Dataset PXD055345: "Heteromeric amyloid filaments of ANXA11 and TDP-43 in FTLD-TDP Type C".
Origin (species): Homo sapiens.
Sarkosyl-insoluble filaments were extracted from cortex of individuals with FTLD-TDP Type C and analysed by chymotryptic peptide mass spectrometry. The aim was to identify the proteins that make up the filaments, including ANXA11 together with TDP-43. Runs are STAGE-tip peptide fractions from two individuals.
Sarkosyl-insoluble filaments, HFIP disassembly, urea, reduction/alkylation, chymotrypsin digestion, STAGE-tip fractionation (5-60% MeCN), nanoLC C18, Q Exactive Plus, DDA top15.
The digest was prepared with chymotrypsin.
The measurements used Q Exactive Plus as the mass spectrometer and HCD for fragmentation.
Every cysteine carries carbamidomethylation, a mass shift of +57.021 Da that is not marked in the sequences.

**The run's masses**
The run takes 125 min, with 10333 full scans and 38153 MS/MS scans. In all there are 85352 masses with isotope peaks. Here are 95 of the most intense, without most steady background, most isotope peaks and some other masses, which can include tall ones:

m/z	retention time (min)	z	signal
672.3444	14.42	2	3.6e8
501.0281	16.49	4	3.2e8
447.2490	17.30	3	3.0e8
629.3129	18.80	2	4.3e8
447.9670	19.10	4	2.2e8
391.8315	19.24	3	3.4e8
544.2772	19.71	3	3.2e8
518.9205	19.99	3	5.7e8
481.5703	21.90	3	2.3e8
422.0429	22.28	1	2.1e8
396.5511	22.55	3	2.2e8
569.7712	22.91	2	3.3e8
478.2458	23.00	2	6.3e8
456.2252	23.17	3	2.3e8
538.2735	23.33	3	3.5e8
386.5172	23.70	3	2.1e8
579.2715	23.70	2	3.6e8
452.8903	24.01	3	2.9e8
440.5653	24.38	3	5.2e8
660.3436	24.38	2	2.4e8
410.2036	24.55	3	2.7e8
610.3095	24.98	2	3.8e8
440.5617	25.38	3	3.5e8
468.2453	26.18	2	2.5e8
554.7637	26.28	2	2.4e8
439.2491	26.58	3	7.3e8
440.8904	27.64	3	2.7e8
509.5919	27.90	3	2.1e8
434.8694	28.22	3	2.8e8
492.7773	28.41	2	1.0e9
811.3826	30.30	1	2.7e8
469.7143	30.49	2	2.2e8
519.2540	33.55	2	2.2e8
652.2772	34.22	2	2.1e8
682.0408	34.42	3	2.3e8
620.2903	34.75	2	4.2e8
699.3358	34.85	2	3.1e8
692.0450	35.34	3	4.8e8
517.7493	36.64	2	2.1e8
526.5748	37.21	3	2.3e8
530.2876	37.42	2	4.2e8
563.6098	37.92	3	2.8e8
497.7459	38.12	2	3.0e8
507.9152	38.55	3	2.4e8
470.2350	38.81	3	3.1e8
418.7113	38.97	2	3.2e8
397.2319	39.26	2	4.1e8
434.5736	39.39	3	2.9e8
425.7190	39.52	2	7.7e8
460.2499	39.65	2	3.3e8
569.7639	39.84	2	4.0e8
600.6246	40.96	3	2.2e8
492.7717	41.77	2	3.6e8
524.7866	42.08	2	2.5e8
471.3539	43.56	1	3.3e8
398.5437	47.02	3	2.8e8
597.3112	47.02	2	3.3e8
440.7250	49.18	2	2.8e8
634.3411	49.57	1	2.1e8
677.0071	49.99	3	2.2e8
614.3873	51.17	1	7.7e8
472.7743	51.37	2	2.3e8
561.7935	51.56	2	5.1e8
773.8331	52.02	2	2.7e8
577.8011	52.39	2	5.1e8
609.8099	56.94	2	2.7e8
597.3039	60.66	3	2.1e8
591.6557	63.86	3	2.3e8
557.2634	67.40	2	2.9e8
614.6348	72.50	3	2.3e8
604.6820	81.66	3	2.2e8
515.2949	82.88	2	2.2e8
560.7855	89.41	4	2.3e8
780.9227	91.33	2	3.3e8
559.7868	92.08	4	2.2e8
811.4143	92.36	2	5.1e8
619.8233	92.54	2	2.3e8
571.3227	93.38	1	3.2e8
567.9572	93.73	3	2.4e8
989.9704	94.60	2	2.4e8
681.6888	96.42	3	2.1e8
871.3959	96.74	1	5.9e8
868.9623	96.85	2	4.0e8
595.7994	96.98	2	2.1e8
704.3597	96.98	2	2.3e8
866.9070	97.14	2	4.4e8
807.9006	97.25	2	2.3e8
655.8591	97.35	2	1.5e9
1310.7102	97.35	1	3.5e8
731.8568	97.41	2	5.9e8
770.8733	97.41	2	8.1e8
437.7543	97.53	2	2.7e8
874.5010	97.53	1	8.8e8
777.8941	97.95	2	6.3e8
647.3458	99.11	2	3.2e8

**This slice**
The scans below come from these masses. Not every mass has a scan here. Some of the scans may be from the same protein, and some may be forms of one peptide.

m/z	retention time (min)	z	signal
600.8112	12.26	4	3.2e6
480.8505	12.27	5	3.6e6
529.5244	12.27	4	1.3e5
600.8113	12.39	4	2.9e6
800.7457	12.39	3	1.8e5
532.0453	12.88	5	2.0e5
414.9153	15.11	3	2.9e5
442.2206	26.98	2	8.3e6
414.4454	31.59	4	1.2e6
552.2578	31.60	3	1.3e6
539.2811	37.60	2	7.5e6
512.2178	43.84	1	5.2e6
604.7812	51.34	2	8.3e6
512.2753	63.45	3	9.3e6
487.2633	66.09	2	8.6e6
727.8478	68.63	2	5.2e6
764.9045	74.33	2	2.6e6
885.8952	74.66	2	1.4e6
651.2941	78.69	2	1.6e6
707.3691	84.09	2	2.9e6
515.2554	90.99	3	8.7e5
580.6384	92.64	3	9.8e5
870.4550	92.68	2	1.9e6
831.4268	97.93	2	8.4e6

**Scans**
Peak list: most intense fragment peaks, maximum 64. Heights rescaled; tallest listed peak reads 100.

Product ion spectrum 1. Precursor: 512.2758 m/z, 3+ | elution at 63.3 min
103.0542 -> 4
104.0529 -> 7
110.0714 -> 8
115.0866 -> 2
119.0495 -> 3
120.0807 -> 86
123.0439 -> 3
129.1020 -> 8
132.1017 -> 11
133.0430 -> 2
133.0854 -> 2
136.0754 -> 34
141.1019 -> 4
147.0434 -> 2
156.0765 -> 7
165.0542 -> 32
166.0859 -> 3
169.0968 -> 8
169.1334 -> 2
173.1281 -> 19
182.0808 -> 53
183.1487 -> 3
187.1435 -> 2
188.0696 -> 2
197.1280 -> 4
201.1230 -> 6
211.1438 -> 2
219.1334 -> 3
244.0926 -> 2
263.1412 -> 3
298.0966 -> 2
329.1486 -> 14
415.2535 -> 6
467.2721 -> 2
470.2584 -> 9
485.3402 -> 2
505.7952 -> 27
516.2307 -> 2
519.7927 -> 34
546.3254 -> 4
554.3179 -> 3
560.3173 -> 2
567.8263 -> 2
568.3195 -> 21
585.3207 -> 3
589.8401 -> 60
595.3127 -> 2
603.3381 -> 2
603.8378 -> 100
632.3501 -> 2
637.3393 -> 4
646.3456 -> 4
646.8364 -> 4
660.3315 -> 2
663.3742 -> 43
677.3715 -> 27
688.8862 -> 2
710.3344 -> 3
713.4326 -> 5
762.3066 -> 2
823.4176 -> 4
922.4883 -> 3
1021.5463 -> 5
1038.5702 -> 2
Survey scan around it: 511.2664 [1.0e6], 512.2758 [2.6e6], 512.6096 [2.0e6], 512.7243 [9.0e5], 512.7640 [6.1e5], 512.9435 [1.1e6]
Possible peptides: {"AERIRAGGAGVPAFY": "90%"}
From: Succinyl-CoA:3-ketoacid coenzyme A transferase 1, mitochondrial (OXCT1, P55809) (or a close relative)
Fragment annotation: 120.0807 = imm(F), 136.0754 = imm(Y), 141.1019 = internal PA-CO, 169.0968 = internal PA, 169.1334 = internal VP-CO, 182.0808 = y1, 197.1280 = internal VP, 329.1486 = y2, 470.2584 = b10^2, 519.7927 = b11^2, 568.3195 = b12^2, 603.8378 = b13^2, 677.3715 = b14^2, 922.4883 = b10-NH3, 1021.5463 = b11-NH3, 1038.5702 = b11

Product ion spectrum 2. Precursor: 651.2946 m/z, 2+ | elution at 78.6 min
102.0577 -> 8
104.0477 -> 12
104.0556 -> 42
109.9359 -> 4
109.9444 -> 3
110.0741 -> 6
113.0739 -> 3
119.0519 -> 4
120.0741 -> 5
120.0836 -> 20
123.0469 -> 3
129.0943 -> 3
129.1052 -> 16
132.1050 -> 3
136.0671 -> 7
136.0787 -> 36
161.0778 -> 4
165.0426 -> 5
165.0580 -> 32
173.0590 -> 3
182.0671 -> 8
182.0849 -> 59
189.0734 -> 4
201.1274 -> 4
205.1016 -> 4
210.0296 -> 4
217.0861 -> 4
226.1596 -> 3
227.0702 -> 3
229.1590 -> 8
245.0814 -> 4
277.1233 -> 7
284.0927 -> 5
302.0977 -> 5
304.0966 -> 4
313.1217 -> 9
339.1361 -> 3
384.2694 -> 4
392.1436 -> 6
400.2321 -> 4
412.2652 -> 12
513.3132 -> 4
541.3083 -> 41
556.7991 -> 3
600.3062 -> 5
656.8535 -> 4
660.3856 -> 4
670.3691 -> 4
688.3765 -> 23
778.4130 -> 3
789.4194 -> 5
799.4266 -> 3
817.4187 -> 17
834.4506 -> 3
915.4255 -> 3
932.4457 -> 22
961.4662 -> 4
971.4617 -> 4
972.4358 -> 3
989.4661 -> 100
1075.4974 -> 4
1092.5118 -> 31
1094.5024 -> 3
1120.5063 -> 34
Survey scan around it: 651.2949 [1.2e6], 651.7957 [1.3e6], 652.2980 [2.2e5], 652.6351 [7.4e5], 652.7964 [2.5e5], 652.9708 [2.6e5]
Possible peptides: {"RAALEFEDGMY": "99%"}
From: Succinyl-CoA:3-ketoacid coenzyme A transferase 1, mitochondrial (OXCT1, P55809) (or a close relative)
Fragment annotation: 302.0977 = internal EDG, 304.0966 = internal DGM, 313.1217 = y2, 384.2694 = a4, 392.1436 = internal FED, 412.2652 = b4, 513.3132 = a5, 541.3083 = b5, 660.3856 = a6, 670.3691 = b6-H2O, 688.3765 = b6, 789.4194 = a7, 817.4187 = b7, 915.4255 = b8-NH3, 932.4457 = b8, 961.4662 = a9, 971.4617 = b9-H2O, 972.4358 = b9-NH3, 989.4661 = b9, 1092.5118 = a10, 1120.5063 = b10

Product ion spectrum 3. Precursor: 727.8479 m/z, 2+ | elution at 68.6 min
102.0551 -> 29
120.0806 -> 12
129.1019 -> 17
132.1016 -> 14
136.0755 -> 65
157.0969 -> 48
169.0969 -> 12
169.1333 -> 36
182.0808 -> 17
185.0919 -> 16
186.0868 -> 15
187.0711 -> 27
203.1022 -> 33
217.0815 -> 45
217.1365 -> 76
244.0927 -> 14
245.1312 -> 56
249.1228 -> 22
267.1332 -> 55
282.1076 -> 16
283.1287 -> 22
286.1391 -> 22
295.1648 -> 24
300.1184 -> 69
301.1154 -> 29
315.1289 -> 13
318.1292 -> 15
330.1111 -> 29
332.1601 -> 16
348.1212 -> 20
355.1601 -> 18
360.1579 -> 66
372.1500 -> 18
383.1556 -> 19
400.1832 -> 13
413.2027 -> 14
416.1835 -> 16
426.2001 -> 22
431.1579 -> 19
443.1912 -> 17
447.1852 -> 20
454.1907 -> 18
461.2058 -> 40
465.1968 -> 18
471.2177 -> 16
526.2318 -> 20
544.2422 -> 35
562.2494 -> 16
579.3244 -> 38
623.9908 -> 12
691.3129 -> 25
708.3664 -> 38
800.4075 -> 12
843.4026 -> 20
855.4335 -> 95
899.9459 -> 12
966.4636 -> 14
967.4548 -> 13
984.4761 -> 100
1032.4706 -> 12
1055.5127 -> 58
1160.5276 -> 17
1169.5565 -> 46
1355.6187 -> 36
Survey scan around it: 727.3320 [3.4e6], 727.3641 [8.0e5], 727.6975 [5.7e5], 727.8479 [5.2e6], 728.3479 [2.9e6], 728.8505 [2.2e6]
Possible peptides: {"VGENAEFERQYL": "99%"}
From: Succinyl-CoA:3-ketoacid coenzyme A transferase 1, mitochondrial (OXCT1, P55809)
Fragment annotation: 102.0551 = imm(E), 120.0806 = imm(F), 129.1019 = a2, 132.1016 = y1, 136.0755 = imm(Y), 157.0969 = b2, 286.1391 = b3, 295.1648 = y2, 301.1154 = internal GEN, 315.1289 = internal ENA, 372.1500 = internal GENA, 383.1556 = b4-NH3, 400.1832 = b4, 454.1907 = b5-NH3, 471.2177 = b5, 579.3244 = y4, 708.3664 = y5, 855.4335 = y6, 966.4636 = y7-H2O, 967.4548 = y7-NH3, 984.4761 = y7, 1032.4706 = b9, 1055.5127 = y8, 1160.5276 = b10, 1169.5565 = y9, 1355.6187 = y11

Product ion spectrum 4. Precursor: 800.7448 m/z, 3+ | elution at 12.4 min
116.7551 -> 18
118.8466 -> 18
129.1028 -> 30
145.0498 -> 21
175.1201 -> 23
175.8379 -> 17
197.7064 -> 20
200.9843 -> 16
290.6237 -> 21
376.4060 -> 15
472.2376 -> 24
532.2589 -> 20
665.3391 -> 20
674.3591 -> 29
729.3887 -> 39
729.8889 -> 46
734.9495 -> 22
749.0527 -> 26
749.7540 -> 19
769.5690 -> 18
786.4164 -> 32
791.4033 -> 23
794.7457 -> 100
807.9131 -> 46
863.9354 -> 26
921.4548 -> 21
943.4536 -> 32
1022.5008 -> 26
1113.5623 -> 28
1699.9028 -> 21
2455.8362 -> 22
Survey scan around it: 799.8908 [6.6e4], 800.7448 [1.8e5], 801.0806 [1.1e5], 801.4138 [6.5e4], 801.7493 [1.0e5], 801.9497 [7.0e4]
Possible peptides: {"SIRKEGDGEAKSAKPGDDVRER": "90%"}
From: Succinyl-CoA:3-ketoacid coenzyme A transferase 1, mitochondrial (OXCT1, P55809)
Fragment annotation: 175.1201 = y1, 472.2376 = y8^2, 665.3391 = b13^2, 674.3591 = y5, 729.3887 = b14^2, 729.8889 = b14^2 M+1, 786.4164 = b7, 794.7457 = p-H2O^3, 807.9131 = y15^2, 863.9354 = b17^2, 921.4548 = b18^2, 943.4536 = y8, 1022.5008 = y19^2, 1113.5623 = b21^2

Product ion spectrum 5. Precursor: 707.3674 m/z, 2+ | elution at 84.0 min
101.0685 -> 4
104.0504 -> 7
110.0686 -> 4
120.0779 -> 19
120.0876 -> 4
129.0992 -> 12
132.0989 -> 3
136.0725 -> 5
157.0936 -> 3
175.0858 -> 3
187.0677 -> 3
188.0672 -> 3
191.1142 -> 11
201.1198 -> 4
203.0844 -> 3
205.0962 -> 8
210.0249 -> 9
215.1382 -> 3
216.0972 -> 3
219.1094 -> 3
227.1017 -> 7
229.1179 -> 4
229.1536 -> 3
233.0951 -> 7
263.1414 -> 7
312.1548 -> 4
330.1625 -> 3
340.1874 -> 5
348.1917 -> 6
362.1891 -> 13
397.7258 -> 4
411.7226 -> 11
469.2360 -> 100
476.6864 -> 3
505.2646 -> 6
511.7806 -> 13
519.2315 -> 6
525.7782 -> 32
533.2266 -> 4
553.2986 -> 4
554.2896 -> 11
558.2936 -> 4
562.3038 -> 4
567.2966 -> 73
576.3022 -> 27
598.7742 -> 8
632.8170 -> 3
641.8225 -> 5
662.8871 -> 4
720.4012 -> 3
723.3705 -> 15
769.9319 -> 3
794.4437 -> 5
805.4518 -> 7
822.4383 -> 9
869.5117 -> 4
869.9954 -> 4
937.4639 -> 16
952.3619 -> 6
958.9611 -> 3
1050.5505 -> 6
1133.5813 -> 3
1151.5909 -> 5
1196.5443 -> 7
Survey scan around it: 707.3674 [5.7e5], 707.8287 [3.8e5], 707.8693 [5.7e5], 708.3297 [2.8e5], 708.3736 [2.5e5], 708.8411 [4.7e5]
Possible peptides: {"AMIRGGHVDLTML": "99%"}
From: Succinyl-CoA:3-ketoacid coenzyme A transferase 1, mitochondrial (OXCT1, P55809)
Fragment annotation: 104.0504 = imm(M), 203.0844 = b2, 215.1382 = internal LT, 229.1179 = internal DL, 233.0951 = internal TM, 263.1414 = y2, 312.1548 = internal DLT-H2O, 330.1625 = internal DLT, 362.1891 = b7^2, 411.7226 = b8^2, 469.2360 = b9^2, 525.7782 = b10^2, 567.2966 = b11-H2O^2, 576.3022 = b11^2, 632.8170 = b12-H2O^2, 641.8225 = b12^2, 723.3705 = b7, 794.4437 = a8, 822.4383 = b8, 937.4639 = b9, 1050.5505 = b10, 1133.5813 = b11-H2O, 1151.5909 = b11

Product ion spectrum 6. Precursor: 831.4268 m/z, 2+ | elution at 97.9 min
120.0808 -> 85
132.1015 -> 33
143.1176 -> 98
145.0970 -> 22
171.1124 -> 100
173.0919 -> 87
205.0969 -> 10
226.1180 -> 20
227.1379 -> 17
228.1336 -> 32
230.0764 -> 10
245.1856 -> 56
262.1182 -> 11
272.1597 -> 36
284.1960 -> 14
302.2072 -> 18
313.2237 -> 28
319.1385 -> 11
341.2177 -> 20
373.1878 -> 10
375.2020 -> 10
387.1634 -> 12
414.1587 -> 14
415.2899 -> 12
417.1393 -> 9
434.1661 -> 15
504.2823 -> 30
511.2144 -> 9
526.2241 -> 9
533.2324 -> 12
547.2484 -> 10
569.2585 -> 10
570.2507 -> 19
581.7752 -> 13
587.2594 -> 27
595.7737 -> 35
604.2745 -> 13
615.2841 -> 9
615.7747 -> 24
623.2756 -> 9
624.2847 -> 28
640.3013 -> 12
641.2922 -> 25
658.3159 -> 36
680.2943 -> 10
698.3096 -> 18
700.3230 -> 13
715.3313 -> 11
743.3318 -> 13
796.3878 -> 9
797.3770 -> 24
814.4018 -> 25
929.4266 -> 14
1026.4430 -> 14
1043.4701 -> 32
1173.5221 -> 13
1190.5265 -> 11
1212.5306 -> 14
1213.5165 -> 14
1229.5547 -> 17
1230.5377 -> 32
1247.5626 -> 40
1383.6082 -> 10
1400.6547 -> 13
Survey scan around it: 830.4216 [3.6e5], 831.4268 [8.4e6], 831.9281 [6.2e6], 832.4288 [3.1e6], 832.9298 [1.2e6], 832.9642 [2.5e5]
Possible peptides: {"TAVSNNAGVDNFGLGLL": "99%"}
From: Succinyl-CoA:3-ketoacid coenzyme A transferase 1, mitochondrial (OXCT1, P55809)
Fragment annotation: 120.0808 = imm(F), 132.1015 = y1, 143.1176 = internal AV-CO, 145.0970 = a2, 171.1124 = internal AV, 173.0919 = b2, 205.0969 = internal FG, 228.1336 = internal AGV, 230.0764 = internal DN, 245.1856 = y2, 262.1182 = internal NF, 272.1597 = b3, 284.1960 = y3-H2O, 302.2072 = y3, 319.1385 = internal NFG, 341.2177 = internal GLGL, 375.2020 = internal FGLG, 387.1634 = internal SNNA, 415.2899 = y4, 434.1661 = internal DNFG, 570.2507 = b6-NH3, 640.3013 = b7-H2O, 641.2922 = b7-NH3, 658.3159 = b7, 698.3096 = b8-NH3, 715.3313 = b8, 796.3878 = b9-H2O, 797.3770 = b9-NH3, 814.4018 = b9, 929.4266 = b10, 1026.4430 = b11-NH3, 1043.4701 = b11, 1173.5221 = b12-NH3, 1229.5547 = b13-H2O, 1230.5377 = b13-NH3, 1247.5626 = b13, 1400.6547 = b15-NH3

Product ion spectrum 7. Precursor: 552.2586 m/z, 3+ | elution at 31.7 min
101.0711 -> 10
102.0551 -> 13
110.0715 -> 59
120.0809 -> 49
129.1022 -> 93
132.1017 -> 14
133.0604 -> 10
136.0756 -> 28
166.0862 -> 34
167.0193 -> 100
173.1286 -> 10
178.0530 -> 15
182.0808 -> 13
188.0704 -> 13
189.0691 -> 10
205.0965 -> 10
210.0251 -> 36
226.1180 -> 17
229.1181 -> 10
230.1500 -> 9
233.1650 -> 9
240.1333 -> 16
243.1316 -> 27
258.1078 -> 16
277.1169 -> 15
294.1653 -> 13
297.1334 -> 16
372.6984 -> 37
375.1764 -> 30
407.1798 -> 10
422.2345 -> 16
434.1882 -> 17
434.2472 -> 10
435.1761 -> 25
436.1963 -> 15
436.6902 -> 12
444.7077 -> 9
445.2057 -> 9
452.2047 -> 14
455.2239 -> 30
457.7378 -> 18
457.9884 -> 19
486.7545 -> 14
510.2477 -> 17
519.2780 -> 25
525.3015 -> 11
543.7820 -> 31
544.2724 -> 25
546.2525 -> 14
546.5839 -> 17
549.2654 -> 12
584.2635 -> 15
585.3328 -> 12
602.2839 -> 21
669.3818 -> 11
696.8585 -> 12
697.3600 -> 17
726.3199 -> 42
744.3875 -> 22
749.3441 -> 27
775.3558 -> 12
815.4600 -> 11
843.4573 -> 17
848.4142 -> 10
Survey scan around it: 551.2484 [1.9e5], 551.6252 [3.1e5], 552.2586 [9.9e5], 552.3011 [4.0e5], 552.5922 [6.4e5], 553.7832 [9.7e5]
Possible peptides: {"QWHPDKNPDNKEF": "90%"}
From: DnaJ homolog subfamily B member 2 (DNAJB2, P25686)
Fragment annotation: 101.0711 = a1, 102.0551 = imm(E), 110.0715 = imm(H), 120.0809 = imm(F), 166.0862 = y1, 277.1169 = y2-H2O, 297.1334 = b2-H2O, 375.1764 = y6^2, 434.1882 = b3-H2O, 435.1761 = b3-NH3, 444.7077 = b7-H2O^2, 445.2057 = b7-NH3^2, 452.2047 = b3, 455.2239 = internal PDKN, 546.2525 = p-H2O^3, 546.5839 = p-NH3^3, 584.2635 = internal PDNKE, 602.2839 = y10^2, 749.3441 = y6, 775.3558 = b6-NH3

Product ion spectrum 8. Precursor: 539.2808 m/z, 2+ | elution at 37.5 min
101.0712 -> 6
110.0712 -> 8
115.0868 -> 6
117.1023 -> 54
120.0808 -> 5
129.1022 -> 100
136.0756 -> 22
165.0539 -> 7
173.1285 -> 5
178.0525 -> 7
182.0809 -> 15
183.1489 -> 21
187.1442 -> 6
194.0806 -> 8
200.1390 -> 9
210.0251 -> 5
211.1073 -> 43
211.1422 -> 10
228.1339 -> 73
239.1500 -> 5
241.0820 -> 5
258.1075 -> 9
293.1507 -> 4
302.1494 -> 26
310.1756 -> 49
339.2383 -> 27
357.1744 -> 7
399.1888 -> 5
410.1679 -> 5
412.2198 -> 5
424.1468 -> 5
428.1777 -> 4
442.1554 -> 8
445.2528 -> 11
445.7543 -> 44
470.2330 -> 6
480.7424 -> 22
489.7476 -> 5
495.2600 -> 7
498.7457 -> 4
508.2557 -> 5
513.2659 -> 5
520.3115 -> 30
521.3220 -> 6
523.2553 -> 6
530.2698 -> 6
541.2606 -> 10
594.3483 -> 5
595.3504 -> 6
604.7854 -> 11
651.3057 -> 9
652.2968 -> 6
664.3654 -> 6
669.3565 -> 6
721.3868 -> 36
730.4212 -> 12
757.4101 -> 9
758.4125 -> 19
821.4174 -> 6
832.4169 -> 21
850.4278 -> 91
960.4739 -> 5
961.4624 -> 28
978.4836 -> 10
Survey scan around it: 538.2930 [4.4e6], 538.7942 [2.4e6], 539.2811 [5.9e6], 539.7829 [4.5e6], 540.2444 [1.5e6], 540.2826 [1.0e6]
Possible peptides: {"VQEGGSPIKY": "99%"}
From: Succinyl-CoA:3-ketoacid coenzyme A transferase 1, mitochondrial (OXCT1, P55809)
Fragment annotation: 101.0712 = imm(Q), 136.0756 = imm(Y), 182.0809 = y1, 183.1489 = internal PI-CO, 200.1390 = a2, 211.1073 = b2-NH3, 211.1422 = internal PI, 228.1339 = b2, 258.1075 = internal QE, 293.1507 = y2-NH3, 310.1756 = y2, 339.2383 = internal PIK, 357.1744 = b3, 480.7424 = y9-H2O^2, 489.7476 = y9^2, 520.3115 = y4, 664.3654 = y6, 721.3868 = y7, 832.4169 = y8-H2O, 850.4278 = y8, 960.4739 = y9-H2O, 961.4624 = y9-NH3, 978.4836 = y9

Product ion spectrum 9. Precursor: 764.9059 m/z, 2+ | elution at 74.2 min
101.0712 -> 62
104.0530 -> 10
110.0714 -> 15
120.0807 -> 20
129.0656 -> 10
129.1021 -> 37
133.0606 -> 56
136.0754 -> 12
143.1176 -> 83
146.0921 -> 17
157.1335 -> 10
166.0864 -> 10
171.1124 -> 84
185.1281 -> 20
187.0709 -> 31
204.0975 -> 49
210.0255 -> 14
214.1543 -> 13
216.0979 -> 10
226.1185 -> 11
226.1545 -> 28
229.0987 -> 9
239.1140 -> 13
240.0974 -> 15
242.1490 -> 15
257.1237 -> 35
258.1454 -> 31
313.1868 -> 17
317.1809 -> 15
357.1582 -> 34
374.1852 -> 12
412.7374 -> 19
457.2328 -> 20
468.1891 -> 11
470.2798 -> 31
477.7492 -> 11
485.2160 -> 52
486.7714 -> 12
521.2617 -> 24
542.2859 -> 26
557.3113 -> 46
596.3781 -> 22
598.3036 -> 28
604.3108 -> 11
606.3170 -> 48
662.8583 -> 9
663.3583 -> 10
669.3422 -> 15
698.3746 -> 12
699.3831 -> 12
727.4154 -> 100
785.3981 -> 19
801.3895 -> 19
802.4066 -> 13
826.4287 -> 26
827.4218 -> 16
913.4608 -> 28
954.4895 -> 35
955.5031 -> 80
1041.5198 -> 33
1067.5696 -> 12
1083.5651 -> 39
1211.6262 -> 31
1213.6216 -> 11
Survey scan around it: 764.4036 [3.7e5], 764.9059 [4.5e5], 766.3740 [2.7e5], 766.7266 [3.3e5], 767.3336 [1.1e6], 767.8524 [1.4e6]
Possible peptides: {"AVSPKLMPMQQIAN at M+1": "99%"}
From: Succinyl-CoA:3-ketoacid coenzyme A transferase 1, mitochondrial (OXCT1, P55809)
Fragment annotation: 101.0712 = imm(Q), 104.0530 = imm(M), 133.0606 = y1, 143.1176 = a2, 157.1335 = internal IA-CO, 171.1124 = b2, 185.1281 = internal IA, 187.0709 = y2-NH3, 204.0975 = y2, 214.1543 = internal QI-CO, 226.1545 = internal PK, 229.0987 = internal MP, 242.1490 = internal QI, 257.1237 = internal QQ, 258.1454 = b3, 313.1868 = internal SPK, 317.1809 = y3, 357.1582 = internal PMQ, 412.7374 = b8^2, 470.2798 = internal PKLM, 485.2160 = internal PMQQ, 542.2859 = b10^2, 596.3781 = b6, 598.3036 = internal PMQQI, 606.3170 = b11^2, 662.8583 = b12^2, 663.3583 = b12^2 M+1, 669.3422 = internal PMQQIA, 698.3746 = b13^2, 727.4154 = b7, 801.3895 = y7, 955.5031 = b9, 1083.5651 = b10, 1211.6262 = b11

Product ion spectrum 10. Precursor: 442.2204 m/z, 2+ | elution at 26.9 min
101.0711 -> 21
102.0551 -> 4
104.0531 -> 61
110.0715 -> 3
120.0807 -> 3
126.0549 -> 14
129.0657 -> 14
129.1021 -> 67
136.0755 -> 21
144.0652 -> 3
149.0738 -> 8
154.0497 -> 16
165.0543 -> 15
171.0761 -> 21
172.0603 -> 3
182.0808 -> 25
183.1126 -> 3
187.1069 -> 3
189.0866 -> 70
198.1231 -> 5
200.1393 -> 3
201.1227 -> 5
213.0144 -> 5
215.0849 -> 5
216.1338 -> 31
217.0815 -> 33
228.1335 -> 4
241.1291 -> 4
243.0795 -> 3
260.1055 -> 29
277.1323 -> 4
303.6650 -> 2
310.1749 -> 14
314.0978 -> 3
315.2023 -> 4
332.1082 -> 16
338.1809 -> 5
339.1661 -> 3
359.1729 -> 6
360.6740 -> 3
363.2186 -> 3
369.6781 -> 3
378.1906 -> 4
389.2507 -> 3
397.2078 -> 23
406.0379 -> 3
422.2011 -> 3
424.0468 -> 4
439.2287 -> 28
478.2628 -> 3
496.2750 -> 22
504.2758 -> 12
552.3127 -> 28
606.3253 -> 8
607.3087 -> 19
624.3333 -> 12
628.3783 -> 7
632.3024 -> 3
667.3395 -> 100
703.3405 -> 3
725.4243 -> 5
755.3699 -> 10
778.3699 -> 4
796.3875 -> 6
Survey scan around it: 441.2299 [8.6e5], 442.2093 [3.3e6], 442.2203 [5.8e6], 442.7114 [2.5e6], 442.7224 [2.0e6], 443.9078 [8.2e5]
Possible peptides: {"GAMQVSKY": "99%"}
From: Succinyl-CoA:3-ketoacid coenzyme A transferase 1, mitochondrial (OXCT1, P55809) (or a close relative)
Fragment annotation: 101.0711 = a2, 104.0531 = imm(M), 129.0657 = b2, 136.0755 = imm(Y), 182.0808 = y1, 260.1055 = b3, 303.6650 = y5-H2O^2, 310.1749 = y2, 315.2023 = internal VSK, 359.1729 = internal MQV, 369.6781 = y6-NH3^2, 378.1906 = y6^2, 397.2078 = y3, 478.2628 = y4-H2O, 496.2750 = y4, 606.3253 = y5-H2O, 607.3087 = y5-NH3, 624.3333 = y5, 755.3699 = y6

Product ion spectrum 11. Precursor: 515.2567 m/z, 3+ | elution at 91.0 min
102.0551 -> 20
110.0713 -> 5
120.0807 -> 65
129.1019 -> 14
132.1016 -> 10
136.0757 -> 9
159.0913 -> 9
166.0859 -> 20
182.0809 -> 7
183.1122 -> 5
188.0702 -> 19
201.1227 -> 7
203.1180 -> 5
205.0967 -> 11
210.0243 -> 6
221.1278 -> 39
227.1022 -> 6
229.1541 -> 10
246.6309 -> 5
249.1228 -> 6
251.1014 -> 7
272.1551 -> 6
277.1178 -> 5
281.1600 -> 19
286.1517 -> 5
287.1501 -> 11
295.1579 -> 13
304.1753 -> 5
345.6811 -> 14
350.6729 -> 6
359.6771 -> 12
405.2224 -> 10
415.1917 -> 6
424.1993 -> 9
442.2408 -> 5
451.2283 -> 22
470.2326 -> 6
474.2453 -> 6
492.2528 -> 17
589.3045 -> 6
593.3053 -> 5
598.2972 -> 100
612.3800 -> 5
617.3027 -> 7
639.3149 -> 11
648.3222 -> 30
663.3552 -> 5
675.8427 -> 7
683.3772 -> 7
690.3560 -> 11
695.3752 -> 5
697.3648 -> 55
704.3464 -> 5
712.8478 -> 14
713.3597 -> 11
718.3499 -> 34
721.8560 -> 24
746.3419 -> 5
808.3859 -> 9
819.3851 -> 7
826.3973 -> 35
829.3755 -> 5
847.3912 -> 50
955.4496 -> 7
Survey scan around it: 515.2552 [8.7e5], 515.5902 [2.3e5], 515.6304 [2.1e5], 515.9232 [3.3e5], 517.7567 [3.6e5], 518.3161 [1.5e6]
Possible peptides: {"TFRSPEEVFREF": "99%"}
From: DnaJ homolog subfamily B member 2 (DNAJB2, P25686)
Fragment annotation: 102.0551 = imm(E), 120.0807 = imm(F), 166.0859 = y1, 203.1180 = b3^2, 221.1278 = a2, 227.1022 = internal PE, 246.6309 = b4^2, 249.1228 = b2, 277.1178 = y2-H2O, 286.1517 = b5-H2O^2, 295.1579 = b5^2, 304.1753 = internal FR, 350.6729 = b6-H2O^2, 359.6771 = b6^2, 405.2224 = b3, 415.1917 = b7-H2O^2, 424.1993 = b7^2, 451.2283 = y3, 470.2326 = internal RSPE, 474.2453 = b4-H2O, 492.2528 = b4, 589.3045 = b5, 598.2972 = y4, 639.3149 = y10-H2O^2, 648.3222 = y10^2, 690.3560 = a6, 697.3648 = y5, 712.8478 = y11-H2O^2, 718.3499 = b6, 721.8560 = y11^2, 829.3755 = b7-H2O, 847.3912 = b7, 955.4496 = y7

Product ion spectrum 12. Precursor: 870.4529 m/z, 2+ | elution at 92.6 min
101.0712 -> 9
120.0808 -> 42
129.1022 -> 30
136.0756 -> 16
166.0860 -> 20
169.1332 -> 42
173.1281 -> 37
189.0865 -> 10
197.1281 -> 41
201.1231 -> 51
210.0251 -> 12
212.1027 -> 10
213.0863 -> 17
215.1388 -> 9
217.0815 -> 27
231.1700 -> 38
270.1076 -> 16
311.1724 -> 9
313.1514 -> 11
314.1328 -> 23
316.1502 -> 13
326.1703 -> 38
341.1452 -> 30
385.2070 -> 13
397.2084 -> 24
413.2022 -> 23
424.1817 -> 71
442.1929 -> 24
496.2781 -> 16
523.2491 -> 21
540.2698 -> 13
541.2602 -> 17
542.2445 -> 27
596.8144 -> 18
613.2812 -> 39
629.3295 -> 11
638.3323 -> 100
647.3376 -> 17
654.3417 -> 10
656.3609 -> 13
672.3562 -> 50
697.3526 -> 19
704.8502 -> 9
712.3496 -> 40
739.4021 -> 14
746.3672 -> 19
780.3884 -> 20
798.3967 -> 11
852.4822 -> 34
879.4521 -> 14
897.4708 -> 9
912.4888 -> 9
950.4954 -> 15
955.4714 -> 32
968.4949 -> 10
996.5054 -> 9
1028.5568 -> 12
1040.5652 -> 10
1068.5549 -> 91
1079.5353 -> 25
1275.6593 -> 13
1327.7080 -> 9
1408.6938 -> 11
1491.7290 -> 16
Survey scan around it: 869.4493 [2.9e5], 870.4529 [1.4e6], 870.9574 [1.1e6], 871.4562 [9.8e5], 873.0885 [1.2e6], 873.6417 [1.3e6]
Possible peptides: {"TDPVEAVKDIPDGATVL": "99%"}
From: Succinyl-CoA:3-ketoacid coenzyme A transferase 1, mitochondrial (OXCT1, P55809)
Fragment annotation: 189.0865 = a2, 217.0815 = b2, 231.1700 = y2, 270.1076 = internal PDG, 314.1328 = b3, 326.1703 = internal PVE, 341.1452 = internal PDGA, 385.2070 = a4, 397.2084 = internal PVEA, 413.2022 = b4, 442.1929 = internal PDGAT, 496.2781 = internal PVEAV, 541.2602 = internal PDGATV, 542.2445 = b5, 613.2812 = b6, 654.3417 = y7-H2O, 672.3562 = y7, 704.8502 = b14^2, 712.3496 = b7, 746.3672 = b15-H2O^2, 955.4714 = b9, 1028.5568 = y10, 1040.5652 = a10, 1068.5549 = b10, 1327.7080 = y13, 1408.6938 = b14, 1491.7290 = b15-H2O

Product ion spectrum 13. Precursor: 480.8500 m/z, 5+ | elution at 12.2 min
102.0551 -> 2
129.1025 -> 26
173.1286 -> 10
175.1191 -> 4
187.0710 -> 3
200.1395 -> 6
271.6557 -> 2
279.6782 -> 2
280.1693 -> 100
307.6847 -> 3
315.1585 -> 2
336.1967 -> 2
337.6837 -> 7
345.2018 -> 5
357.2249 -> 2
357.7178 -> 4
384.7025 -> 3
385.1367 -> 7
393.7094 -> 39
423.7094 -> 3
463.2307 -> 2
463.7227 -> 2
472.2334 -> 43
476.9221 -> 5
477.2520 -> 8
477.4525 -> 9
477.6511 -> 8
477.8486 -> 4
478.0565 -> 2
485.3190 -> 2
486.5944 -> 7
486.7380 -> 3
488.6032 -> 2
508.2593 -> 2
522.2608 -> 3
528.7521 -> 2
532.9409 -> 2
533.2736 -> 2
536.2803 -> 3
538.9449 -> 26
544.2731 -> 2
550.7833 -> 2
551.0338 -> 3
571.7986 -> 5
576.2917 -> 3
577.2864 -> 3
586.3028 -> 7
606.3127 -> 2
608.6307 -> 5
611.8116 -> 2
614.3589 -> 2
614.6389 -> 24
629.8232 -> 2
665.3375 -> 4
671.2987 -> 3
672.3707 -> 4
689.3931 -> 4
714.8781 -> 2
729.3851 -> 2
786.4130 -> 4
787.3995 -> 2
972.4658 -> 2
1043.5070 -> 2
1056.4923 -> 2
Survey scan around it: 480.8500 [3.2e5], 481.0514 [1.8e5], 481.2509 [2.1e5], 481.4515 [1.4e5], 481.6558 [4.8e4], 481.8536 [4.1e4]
The same neutral mass as scan 4, in a different charge state and at about the same time. Recurring here: that scan's b7, b13^2, b14^2, y1 and y8^2.
Possible peptides: {"SIRKEGDGEAKSAKPGDDVRER": "99%"}
From: Succinyl-CoA:3-ketoacid coenzyme A transferase 1, mitochondrial (OXCT1, P55809)
Fragment annotation: 102.0551 = imm(E), 173.1286 = a2, 175.1191 = y1, 187.0710 = internal EG, 200.1395 = internal AK, 271.6557 = y4-NH3^2, 280.1693 = y4^2, 307.6847 = b5^2, 315.1585 = y8^3, 336.1967 = b6^2, 337.6837 = y5^2, 357.2249 = b3, 384.7025 = b7-H2O^2, 385.1367 = internal PGDD, 393.7094 = b7^2, 423.7094 = y7^2, 463.2307 = y8-H2O^2, 463.7227 = y8-NH3^2, 472.2334 = y8^2, 476.9221 = y13^3, 477.2520 = p-H2O^5, 477.4525 = p-NH3^5, 477.6511 = p-NH3^5 M+1, 477.8486 = p-NH3^5 M+2, 485.3190 = b4, 486.5944 = b14^3, 486.7380 = b9^2, 522.2608 = b10^2, 536.2803 = y9^2, 538.9449 = y15^3, 571.7986 = y10^2, 576.2917 = b17^3, 577.2864 = y16^3, 586.3028 = b11^2, 606.3127 = y11-H2O^2, 614.3589 = b5, 614.6389 = b18^3, 629.8232 = b12^2, 665.3375 = b13^2, 714.8781 = y13^2, 729.3851 = b14^2, 786.4130 = b7, 972.4658 = b9, 1043.5070 = b10

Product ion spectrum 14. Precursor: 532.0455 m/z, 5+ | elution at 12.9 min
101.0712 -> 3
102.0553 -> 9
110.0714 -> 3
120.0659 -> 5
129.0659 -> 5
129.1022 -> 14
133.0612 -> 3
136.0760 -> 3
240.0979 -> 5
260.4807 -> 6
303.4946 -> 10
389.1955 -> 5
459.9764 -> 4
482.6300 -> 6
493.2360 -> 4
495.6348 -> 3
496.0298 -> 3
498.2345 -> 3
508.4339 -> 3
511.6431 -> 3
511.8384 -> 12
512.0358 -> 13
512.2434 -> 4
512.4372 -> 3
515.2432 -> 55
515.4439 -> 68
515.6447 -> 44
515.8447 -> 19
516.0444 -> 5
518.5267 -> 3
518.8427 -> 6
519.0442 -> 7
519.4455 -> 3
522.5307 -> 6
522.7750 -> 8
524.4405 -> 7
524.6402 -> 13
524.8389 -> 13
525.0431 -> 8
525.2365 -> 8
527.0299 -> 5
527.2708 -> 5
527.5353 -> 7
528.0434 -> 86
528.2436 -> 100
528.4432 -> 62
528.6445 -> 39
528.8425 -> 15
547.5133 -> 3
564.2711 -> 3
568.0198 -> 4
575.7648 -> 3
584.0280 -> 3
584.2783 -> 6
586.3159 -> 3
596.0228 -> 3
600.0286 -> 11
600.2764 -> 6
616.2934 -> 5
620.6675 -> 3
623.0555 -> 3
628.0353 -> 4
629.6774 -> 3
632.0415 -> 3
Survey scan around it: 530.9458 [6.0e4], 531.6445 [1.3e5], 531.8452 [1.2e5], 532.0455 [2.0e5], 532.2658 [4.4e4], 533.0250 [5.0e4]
Possible peptides: no confident match

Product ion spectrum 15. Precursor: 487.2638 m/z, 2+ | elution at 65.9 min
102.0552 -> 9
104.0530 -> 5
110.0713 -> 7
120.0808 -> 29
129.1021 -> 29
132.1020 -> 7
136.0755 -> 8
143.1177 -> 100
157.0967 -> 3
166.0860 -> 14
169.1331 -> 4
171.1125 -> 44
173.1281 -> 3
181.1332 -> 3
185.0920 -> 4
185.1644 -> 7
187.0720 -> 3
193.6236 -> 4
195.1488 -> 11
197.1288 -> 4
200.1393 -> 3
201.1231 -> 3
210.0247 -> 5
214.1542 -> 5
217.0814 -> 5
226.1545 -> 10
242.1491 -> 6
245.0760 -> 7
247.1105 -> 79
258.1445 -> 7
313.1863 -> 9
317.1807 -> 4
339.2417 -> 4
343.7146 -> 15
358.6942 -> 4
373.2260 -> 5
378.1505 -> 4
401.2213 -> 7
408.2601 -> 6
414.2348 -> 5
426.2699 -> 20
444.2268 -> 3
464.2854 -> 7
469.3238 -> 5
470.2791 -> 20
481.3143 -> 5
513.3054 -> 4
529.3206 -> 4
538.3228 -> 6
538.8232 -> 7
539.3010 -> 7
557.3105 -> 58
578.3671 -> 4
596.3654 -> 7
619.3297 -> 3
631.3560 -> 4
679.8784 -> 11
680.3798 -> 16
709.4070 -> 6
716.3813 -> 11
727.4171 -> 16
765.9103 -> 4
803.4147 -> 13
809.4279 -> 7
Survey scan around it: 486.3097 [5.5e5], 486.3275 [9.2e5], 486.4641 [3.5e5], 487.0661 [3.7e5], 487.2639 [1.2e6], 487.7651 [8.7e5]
Possible peptides: {"AVSPKLMPM": "99%"}
From: Succinyl-CoA:3-ketoacid coenzyme A transferase 1, mitochondrial (OXCT1, P55809)
Fragment annotation: 104.0530 = imm(M), 143.1177 = a2, 157.0967 = internal SP-CO, 171.1125 = b2, 185.0920 = internal SP, 226.1545 = internal PK, 242.1491 = b5^2, 247.1105 = y2, 258.1445 = b3, 313.1863 = internal SPK, 358.6942 = y6^2, 373.2260 = internal KLM, 378.1505 = y3, 426.2699 = internal SPKL, 470.2791 = internal PKLM, 578.3671 = b6-H2O, 619.3297 = y5, 709.4070 = b7-H2O, 716.3813 = y6, 727.4171 = b7, 803.4147 = y7

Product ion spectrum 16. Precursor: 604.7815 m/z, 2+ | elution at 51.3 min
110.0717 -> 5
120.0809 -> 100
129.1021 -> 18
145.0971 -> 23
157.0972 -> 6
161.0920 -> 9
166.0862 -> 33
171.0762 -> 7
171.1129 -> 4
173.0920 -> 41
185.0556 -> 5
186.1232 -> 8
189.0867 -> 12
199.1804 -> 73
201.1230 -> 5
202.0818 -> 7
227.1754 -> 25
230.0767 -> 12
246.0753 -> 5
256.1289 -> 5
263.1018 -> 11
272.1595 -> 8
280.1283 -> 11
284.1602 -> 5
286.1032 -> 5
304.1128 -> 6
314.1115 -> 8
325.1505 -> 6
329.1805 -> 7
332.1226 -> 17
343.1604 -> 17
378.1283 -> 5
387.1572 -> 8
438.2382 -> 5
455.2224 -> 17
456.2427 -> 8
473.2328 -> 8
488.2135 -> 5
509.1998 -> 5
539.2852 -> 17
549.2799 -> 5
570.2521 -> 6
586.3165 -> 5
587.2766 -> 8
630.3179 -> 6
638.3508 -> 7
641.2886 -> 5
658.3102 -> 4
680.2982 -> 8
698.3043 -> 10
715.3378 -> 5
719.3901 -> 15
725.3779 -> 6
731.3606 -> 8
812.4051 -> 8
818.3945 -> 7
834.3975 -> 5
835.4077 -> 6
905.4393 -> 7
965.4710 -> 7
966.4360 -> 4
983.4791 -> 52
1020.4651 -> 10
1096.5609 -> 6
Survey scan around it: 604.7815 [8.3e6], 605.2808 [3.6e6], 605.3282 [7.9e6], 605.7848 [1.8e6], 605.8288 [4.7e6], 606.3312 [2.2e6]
Compared with scan 6, this peptide measures about 453.29 Da lighter. Recurring here: scan 6's b2, b3, b7 and b8.
Possible peptides: {"TAVSNNAGVDNF": "99%"}
From: Succinyl-CoA:3-ketoacid coenzyme A transferase 1, mitochondrial (OXCT1, P55809)
Fragment annotation: 120.0809 = imm(F), 145.0971 = a2, 166.0862 = y1, 173.0920 = b2, 263.1018 = y2-NH3, 272.1595 = b3, 280.1283 = y2, 343.1604 = internal AGVD, 378.1283 = y3-NH3, 455.2224 = b5-H2O, 473.2328 = b5, 570.2521 = b6-NH3, 587.2766 = b6, 630.3179 = a7, 641.2886 = b7-NH3, 658.3102 = b7, 698.3043 = b8-NH3, 715.3378 = b8

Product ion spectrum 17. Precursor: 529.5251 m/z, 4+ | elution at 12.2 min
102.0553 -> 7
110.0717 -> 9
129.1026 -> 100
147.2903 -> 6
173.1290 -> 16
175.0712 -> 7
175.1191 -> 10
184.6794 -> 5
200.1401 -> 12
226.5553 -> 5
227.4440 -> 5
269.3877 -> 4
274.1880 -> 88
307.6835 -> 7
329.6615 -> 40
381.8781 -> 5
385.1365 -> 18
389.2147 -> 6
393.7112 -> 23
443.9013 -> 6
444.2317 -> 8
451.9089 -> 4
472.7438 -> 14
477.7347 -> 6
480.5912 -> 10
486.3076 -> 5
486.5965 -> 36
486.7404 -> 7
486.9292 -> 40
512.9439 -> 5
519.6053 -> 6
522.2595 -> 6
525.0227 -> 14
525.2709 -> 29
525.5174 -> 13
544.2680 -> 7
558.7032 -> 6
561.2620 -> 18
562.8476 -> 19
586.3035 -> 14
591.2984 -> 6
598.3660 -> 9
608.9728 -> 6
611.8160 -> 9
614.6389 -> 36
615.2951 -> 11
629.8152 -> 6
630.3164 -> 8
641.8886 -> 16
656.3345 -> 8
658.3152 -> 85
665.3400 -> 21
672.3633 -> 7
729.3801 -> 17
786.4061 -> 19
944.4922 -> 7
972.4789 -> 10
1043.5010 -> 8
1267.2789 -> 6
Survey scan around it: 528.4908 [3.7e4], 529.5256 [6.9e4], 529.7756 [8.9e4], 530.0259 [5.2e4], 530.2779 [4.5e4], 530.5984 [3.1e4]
Compared with scan 4, this peptide measures about 285.14 Da lighter. Recurring here: scan 4's b7, b13^2, b14^2 and y1. Moved by the same mass, divided by the ion's charge: scan 4's y5 to 389.2147 (y3 here), y8 to 658.3152 (y6 here), y8^2 to 329.6615 (y6^2 here).
Possible peptides: {"SIRKEGDGEAKSAKPGDDVR": "99%"}
From: Succinyl-CoA:3-ketoacid coenzyme A transferase 1, mitochondrial (OXCT1, P55809)
Fragment annotation: 102.0553 = imm(E), 173.1290 = a2, 175.1191 = y1, 200.1401 = internal AK, 274.1880 = y2, 307.6835 = b5^2, 329.6615 = y6^2, 381.8781 = y11^3, 385.1365 = internal PGDD, 389.2147 = y3, 393.7112 = b7^2, 443.9013 = b13^3, 444.2317 = b13^3 M+1, 472.7438 = y9^2, 477.7347 = b9-H2O^2, 486.5965 = b14^3, 486.7404 = b9^2, 486.9292 = b14^3 M+1, 522.2595 = b10^2, 525.0227 = p-H2O^4, 525.2709 = p-NH3^4, 525.5174 = p-NH3^4 M+1, 544.2680 = y16^3, 561.2620 = y5, 586.3035 = b11^2, 614.6389 = b18^3, 629.8152 = b12^2, 630.3164 = b12^2 M+1, 656.3345 = b13-H2O^2, 658.3152 = y6, 665.3400 = b13^2, 729.3801 = b14^2, 786.4061 = b7, 944.4922 = y9, 972.4789 = b9, 1043.5010 = b10

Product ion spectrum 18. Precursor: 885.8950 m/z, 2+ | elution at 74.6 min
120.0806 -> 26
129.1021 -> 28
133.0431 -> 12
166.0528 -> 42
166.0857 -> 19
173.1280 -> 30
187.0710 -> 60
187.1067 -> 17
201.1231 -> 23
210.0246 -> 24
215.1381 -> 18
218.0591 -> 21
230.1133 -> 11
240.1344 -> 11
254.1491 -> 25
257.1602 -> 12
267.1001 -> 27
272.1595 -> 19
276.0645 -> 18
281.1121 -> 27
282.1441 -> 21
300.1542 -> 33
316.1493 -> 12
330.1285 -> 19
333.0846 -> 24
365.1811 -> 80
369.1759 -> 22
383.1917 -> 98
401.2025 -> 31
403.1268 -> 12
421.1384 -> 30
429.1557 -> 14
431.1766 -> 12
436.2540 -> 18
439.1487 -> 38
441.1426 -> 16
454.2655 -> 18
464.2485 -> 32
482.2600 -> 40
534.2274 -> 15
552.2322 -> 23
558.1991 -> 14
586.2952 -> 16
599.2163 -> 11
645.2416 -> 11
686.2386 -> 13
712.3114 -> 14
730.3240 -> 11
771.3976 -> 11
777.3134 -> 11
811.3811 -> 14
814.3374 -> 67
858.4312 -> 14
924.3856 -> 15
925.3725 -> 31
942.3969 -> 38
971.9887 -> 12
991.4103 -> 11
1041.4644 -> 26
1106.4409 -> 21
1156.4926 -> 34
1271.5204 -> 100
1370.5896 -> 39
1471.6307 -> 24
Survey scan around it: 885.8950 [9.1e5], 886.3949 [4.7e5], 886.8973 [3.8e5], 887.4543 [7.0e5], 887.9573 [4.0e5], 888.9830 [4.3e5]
Possible peptides: {"EGLTVDDVQKSTGCDF": "99%"}
From: Succinyl-CoA:3-ketoacid coenzyme A transferase 1, mitochondrial (OXCT1, P55809)
Fragment annotation: 120.0806 = imm(F), 133.0431 = imm(C(cam)), 166.0857 = y1, 173.1280 = internal TV-CO, 187.0710 = b2, 201.1231 = internal TV, 215.1381 = internal LT, 218.0591 = internal GC, 257.1602 = internal QK, 272.1595 = a3, 276.0645 = internal CD, 281.1121 = y2, 282.1441 = b3-H2O, 300.1542 = b3, 316.1493 = internal TVD, 330.1285 = internal VDD, 333.0846 = internal GCD, 383.1917 = b4-H2O, 401.2025 = b4, 431.1766 = internal TVDD, 441.1426 = y3, 482.2600 = b5-H2O, 599.2163 = y5, 686.2386 = y6, 712.3114 = b7-H2O, 730.3240 = b7, 811.3811 = b8-H2O, 814.3374 = y7, 924.3856 = y8-H2O, 925.3725 = y8-NH3, 942.3969 = y8, 1041.4644 = y9, 1156.4926 = y10, 1271.5204 = y11, 1370.5896 = y12, 1471.6307 = y13

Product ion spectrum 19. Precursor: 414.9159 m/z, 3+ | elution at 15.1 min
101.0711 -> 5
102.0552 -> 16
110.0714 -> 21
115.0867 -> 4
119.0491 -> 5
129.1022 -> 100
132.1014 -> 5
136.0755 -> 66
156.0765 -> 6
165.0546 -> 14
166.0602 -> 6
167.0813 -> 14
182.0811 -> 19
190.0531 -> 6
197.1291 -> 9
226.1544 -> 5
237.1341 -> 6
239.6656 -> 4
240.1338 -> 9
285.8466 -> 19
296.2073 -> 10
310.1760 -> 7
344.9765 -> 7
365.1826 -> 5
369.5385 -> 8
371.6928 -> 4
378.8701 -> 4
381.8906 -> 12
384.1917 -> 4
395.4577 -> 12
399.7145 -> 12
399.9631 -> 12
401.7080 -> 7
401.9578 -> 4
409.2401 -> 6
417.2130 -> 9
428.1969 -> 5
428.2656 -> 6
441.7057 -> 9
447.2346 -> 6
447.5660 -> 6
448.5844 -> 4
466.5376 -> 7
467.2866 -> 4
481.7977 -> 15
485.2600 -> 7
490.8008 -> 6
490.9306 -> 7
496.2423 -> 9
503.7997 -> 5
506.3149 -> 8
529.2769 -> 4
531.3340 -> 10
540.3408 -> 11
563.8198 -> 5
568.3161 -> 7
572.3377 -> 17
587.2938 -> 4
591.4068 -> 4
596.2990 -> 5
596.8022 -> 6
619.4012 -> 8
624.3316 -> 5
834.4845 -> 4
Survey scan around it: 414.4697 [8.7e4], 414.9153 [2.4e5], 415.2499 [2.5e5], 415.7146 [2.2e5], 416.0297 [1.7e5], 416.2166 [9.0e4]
Possible peptides: {"VHRLIKGEKY": "99%"}
From: Succinyl-CoA:3-ketoacid coenzyme A transferase 1, mitochondrial (OXCT1, P55809)
Fragment annotation: 102.0552 = imm(E), 110.0714 = imm(H), 136.0755 = imm(Y), 182.0811 = y1, 237.1341 = b2, 310.1760 = y2, 381.8906 = y9^3, 409.2401 = p-NH3^3, 467.2866 = b8^2, 496.2423 = y4, 503.7997 = y8^2, 506.3149 = b4, 531.3340 = b9^2, 563.8198 = y9-NH3^2, 572.3377 = y9^2, 591.4068 = a5, 619.4012 = b5, 624.3316 = y5

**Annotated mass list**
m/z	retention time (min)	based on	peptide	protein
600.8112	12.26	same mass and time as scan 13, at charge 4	SIRKEGDGEAKSAKPGDDVRER	OXCT1
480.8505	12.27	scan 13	SIRKEGDGEAKSAKPGDDVRER	OXCT1
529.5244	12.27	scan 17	SIRKEGDGEAKSAKPGDDVR	OXCT1
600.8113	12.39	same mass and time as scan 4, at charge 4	SIRKEGDGEAKSAKPGDDVRER	OXCT1
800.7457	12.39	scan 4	SIRKEGDGEAKSAKPGDDVRER	OXCT1
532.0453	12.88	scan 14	unassigned	-
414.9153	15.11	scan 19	VHRLIKGEKY	OXCT1
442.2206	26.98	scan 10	GAMQVSKY	OXCT1 (or a close relative)
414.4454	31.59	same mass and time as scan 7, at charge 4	QWHPDKNPDNKEF	DNAJB2
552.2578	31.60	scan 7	QWHPDKNPDNKEF	DNAJB2
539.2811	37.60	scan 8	VQEGGSPIKY	OXCT1
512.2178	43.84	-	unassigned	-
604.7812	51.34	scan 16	TAVSNNAGVDNF	OXCT1
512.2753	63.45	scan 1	AERIRAGGAGVPAFY	OXCT1 (or a close relative)
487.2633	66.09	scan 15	AVSPKLMPM	OXCT1
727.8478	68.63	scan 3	VGENAEFERQYL	OXCT1
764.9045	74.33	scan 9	AVSPKLMPMQQIAN at M+1	OXCT1
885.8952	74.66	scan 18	EGLTVDDVQKSTGCDF	OXCT1
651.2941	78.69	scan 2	RAALEFEDGMY	OXCT1 (or a close relative)
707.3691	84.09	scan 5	AMIRGGHVDLTML	OXCT1
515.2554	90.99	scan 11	TFRSPEEVFREF	DNAJB2
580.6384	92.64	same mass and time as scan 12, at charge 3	TDPVEAVKDIPDGATVL	OXCT1
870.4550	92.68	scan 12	TDPVEAVKDIPDGATVL	OXCT1
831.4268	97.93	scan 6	TAVSNNAGVDNFGLGLL	OXCT1

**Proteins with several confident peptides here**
- Scans 1, 2, 3, 4, 5, 6, 8, 9, 10, 12, 13, 15, 16, 17, 18 and 19: 15 peptides of Succinyl-CoA:3-ketoacid coenzyme A transferase 1, mitochondrial (OXCT1, P55809). These scans cover residues 44-60, 86-102, 116-127, 142-156, 165-174, 266-275, 283-304, 308-318, 387-407 and 491-520 of its 520 residues. 3 of the peptides could also come from a close relative.
- Scans 7 and 11: 2 peptides of DnaJ homolog subfamily B member 2 (DNAJB2, P25686). These scans cover residues 29-41 and 95-106 of its 324 residues.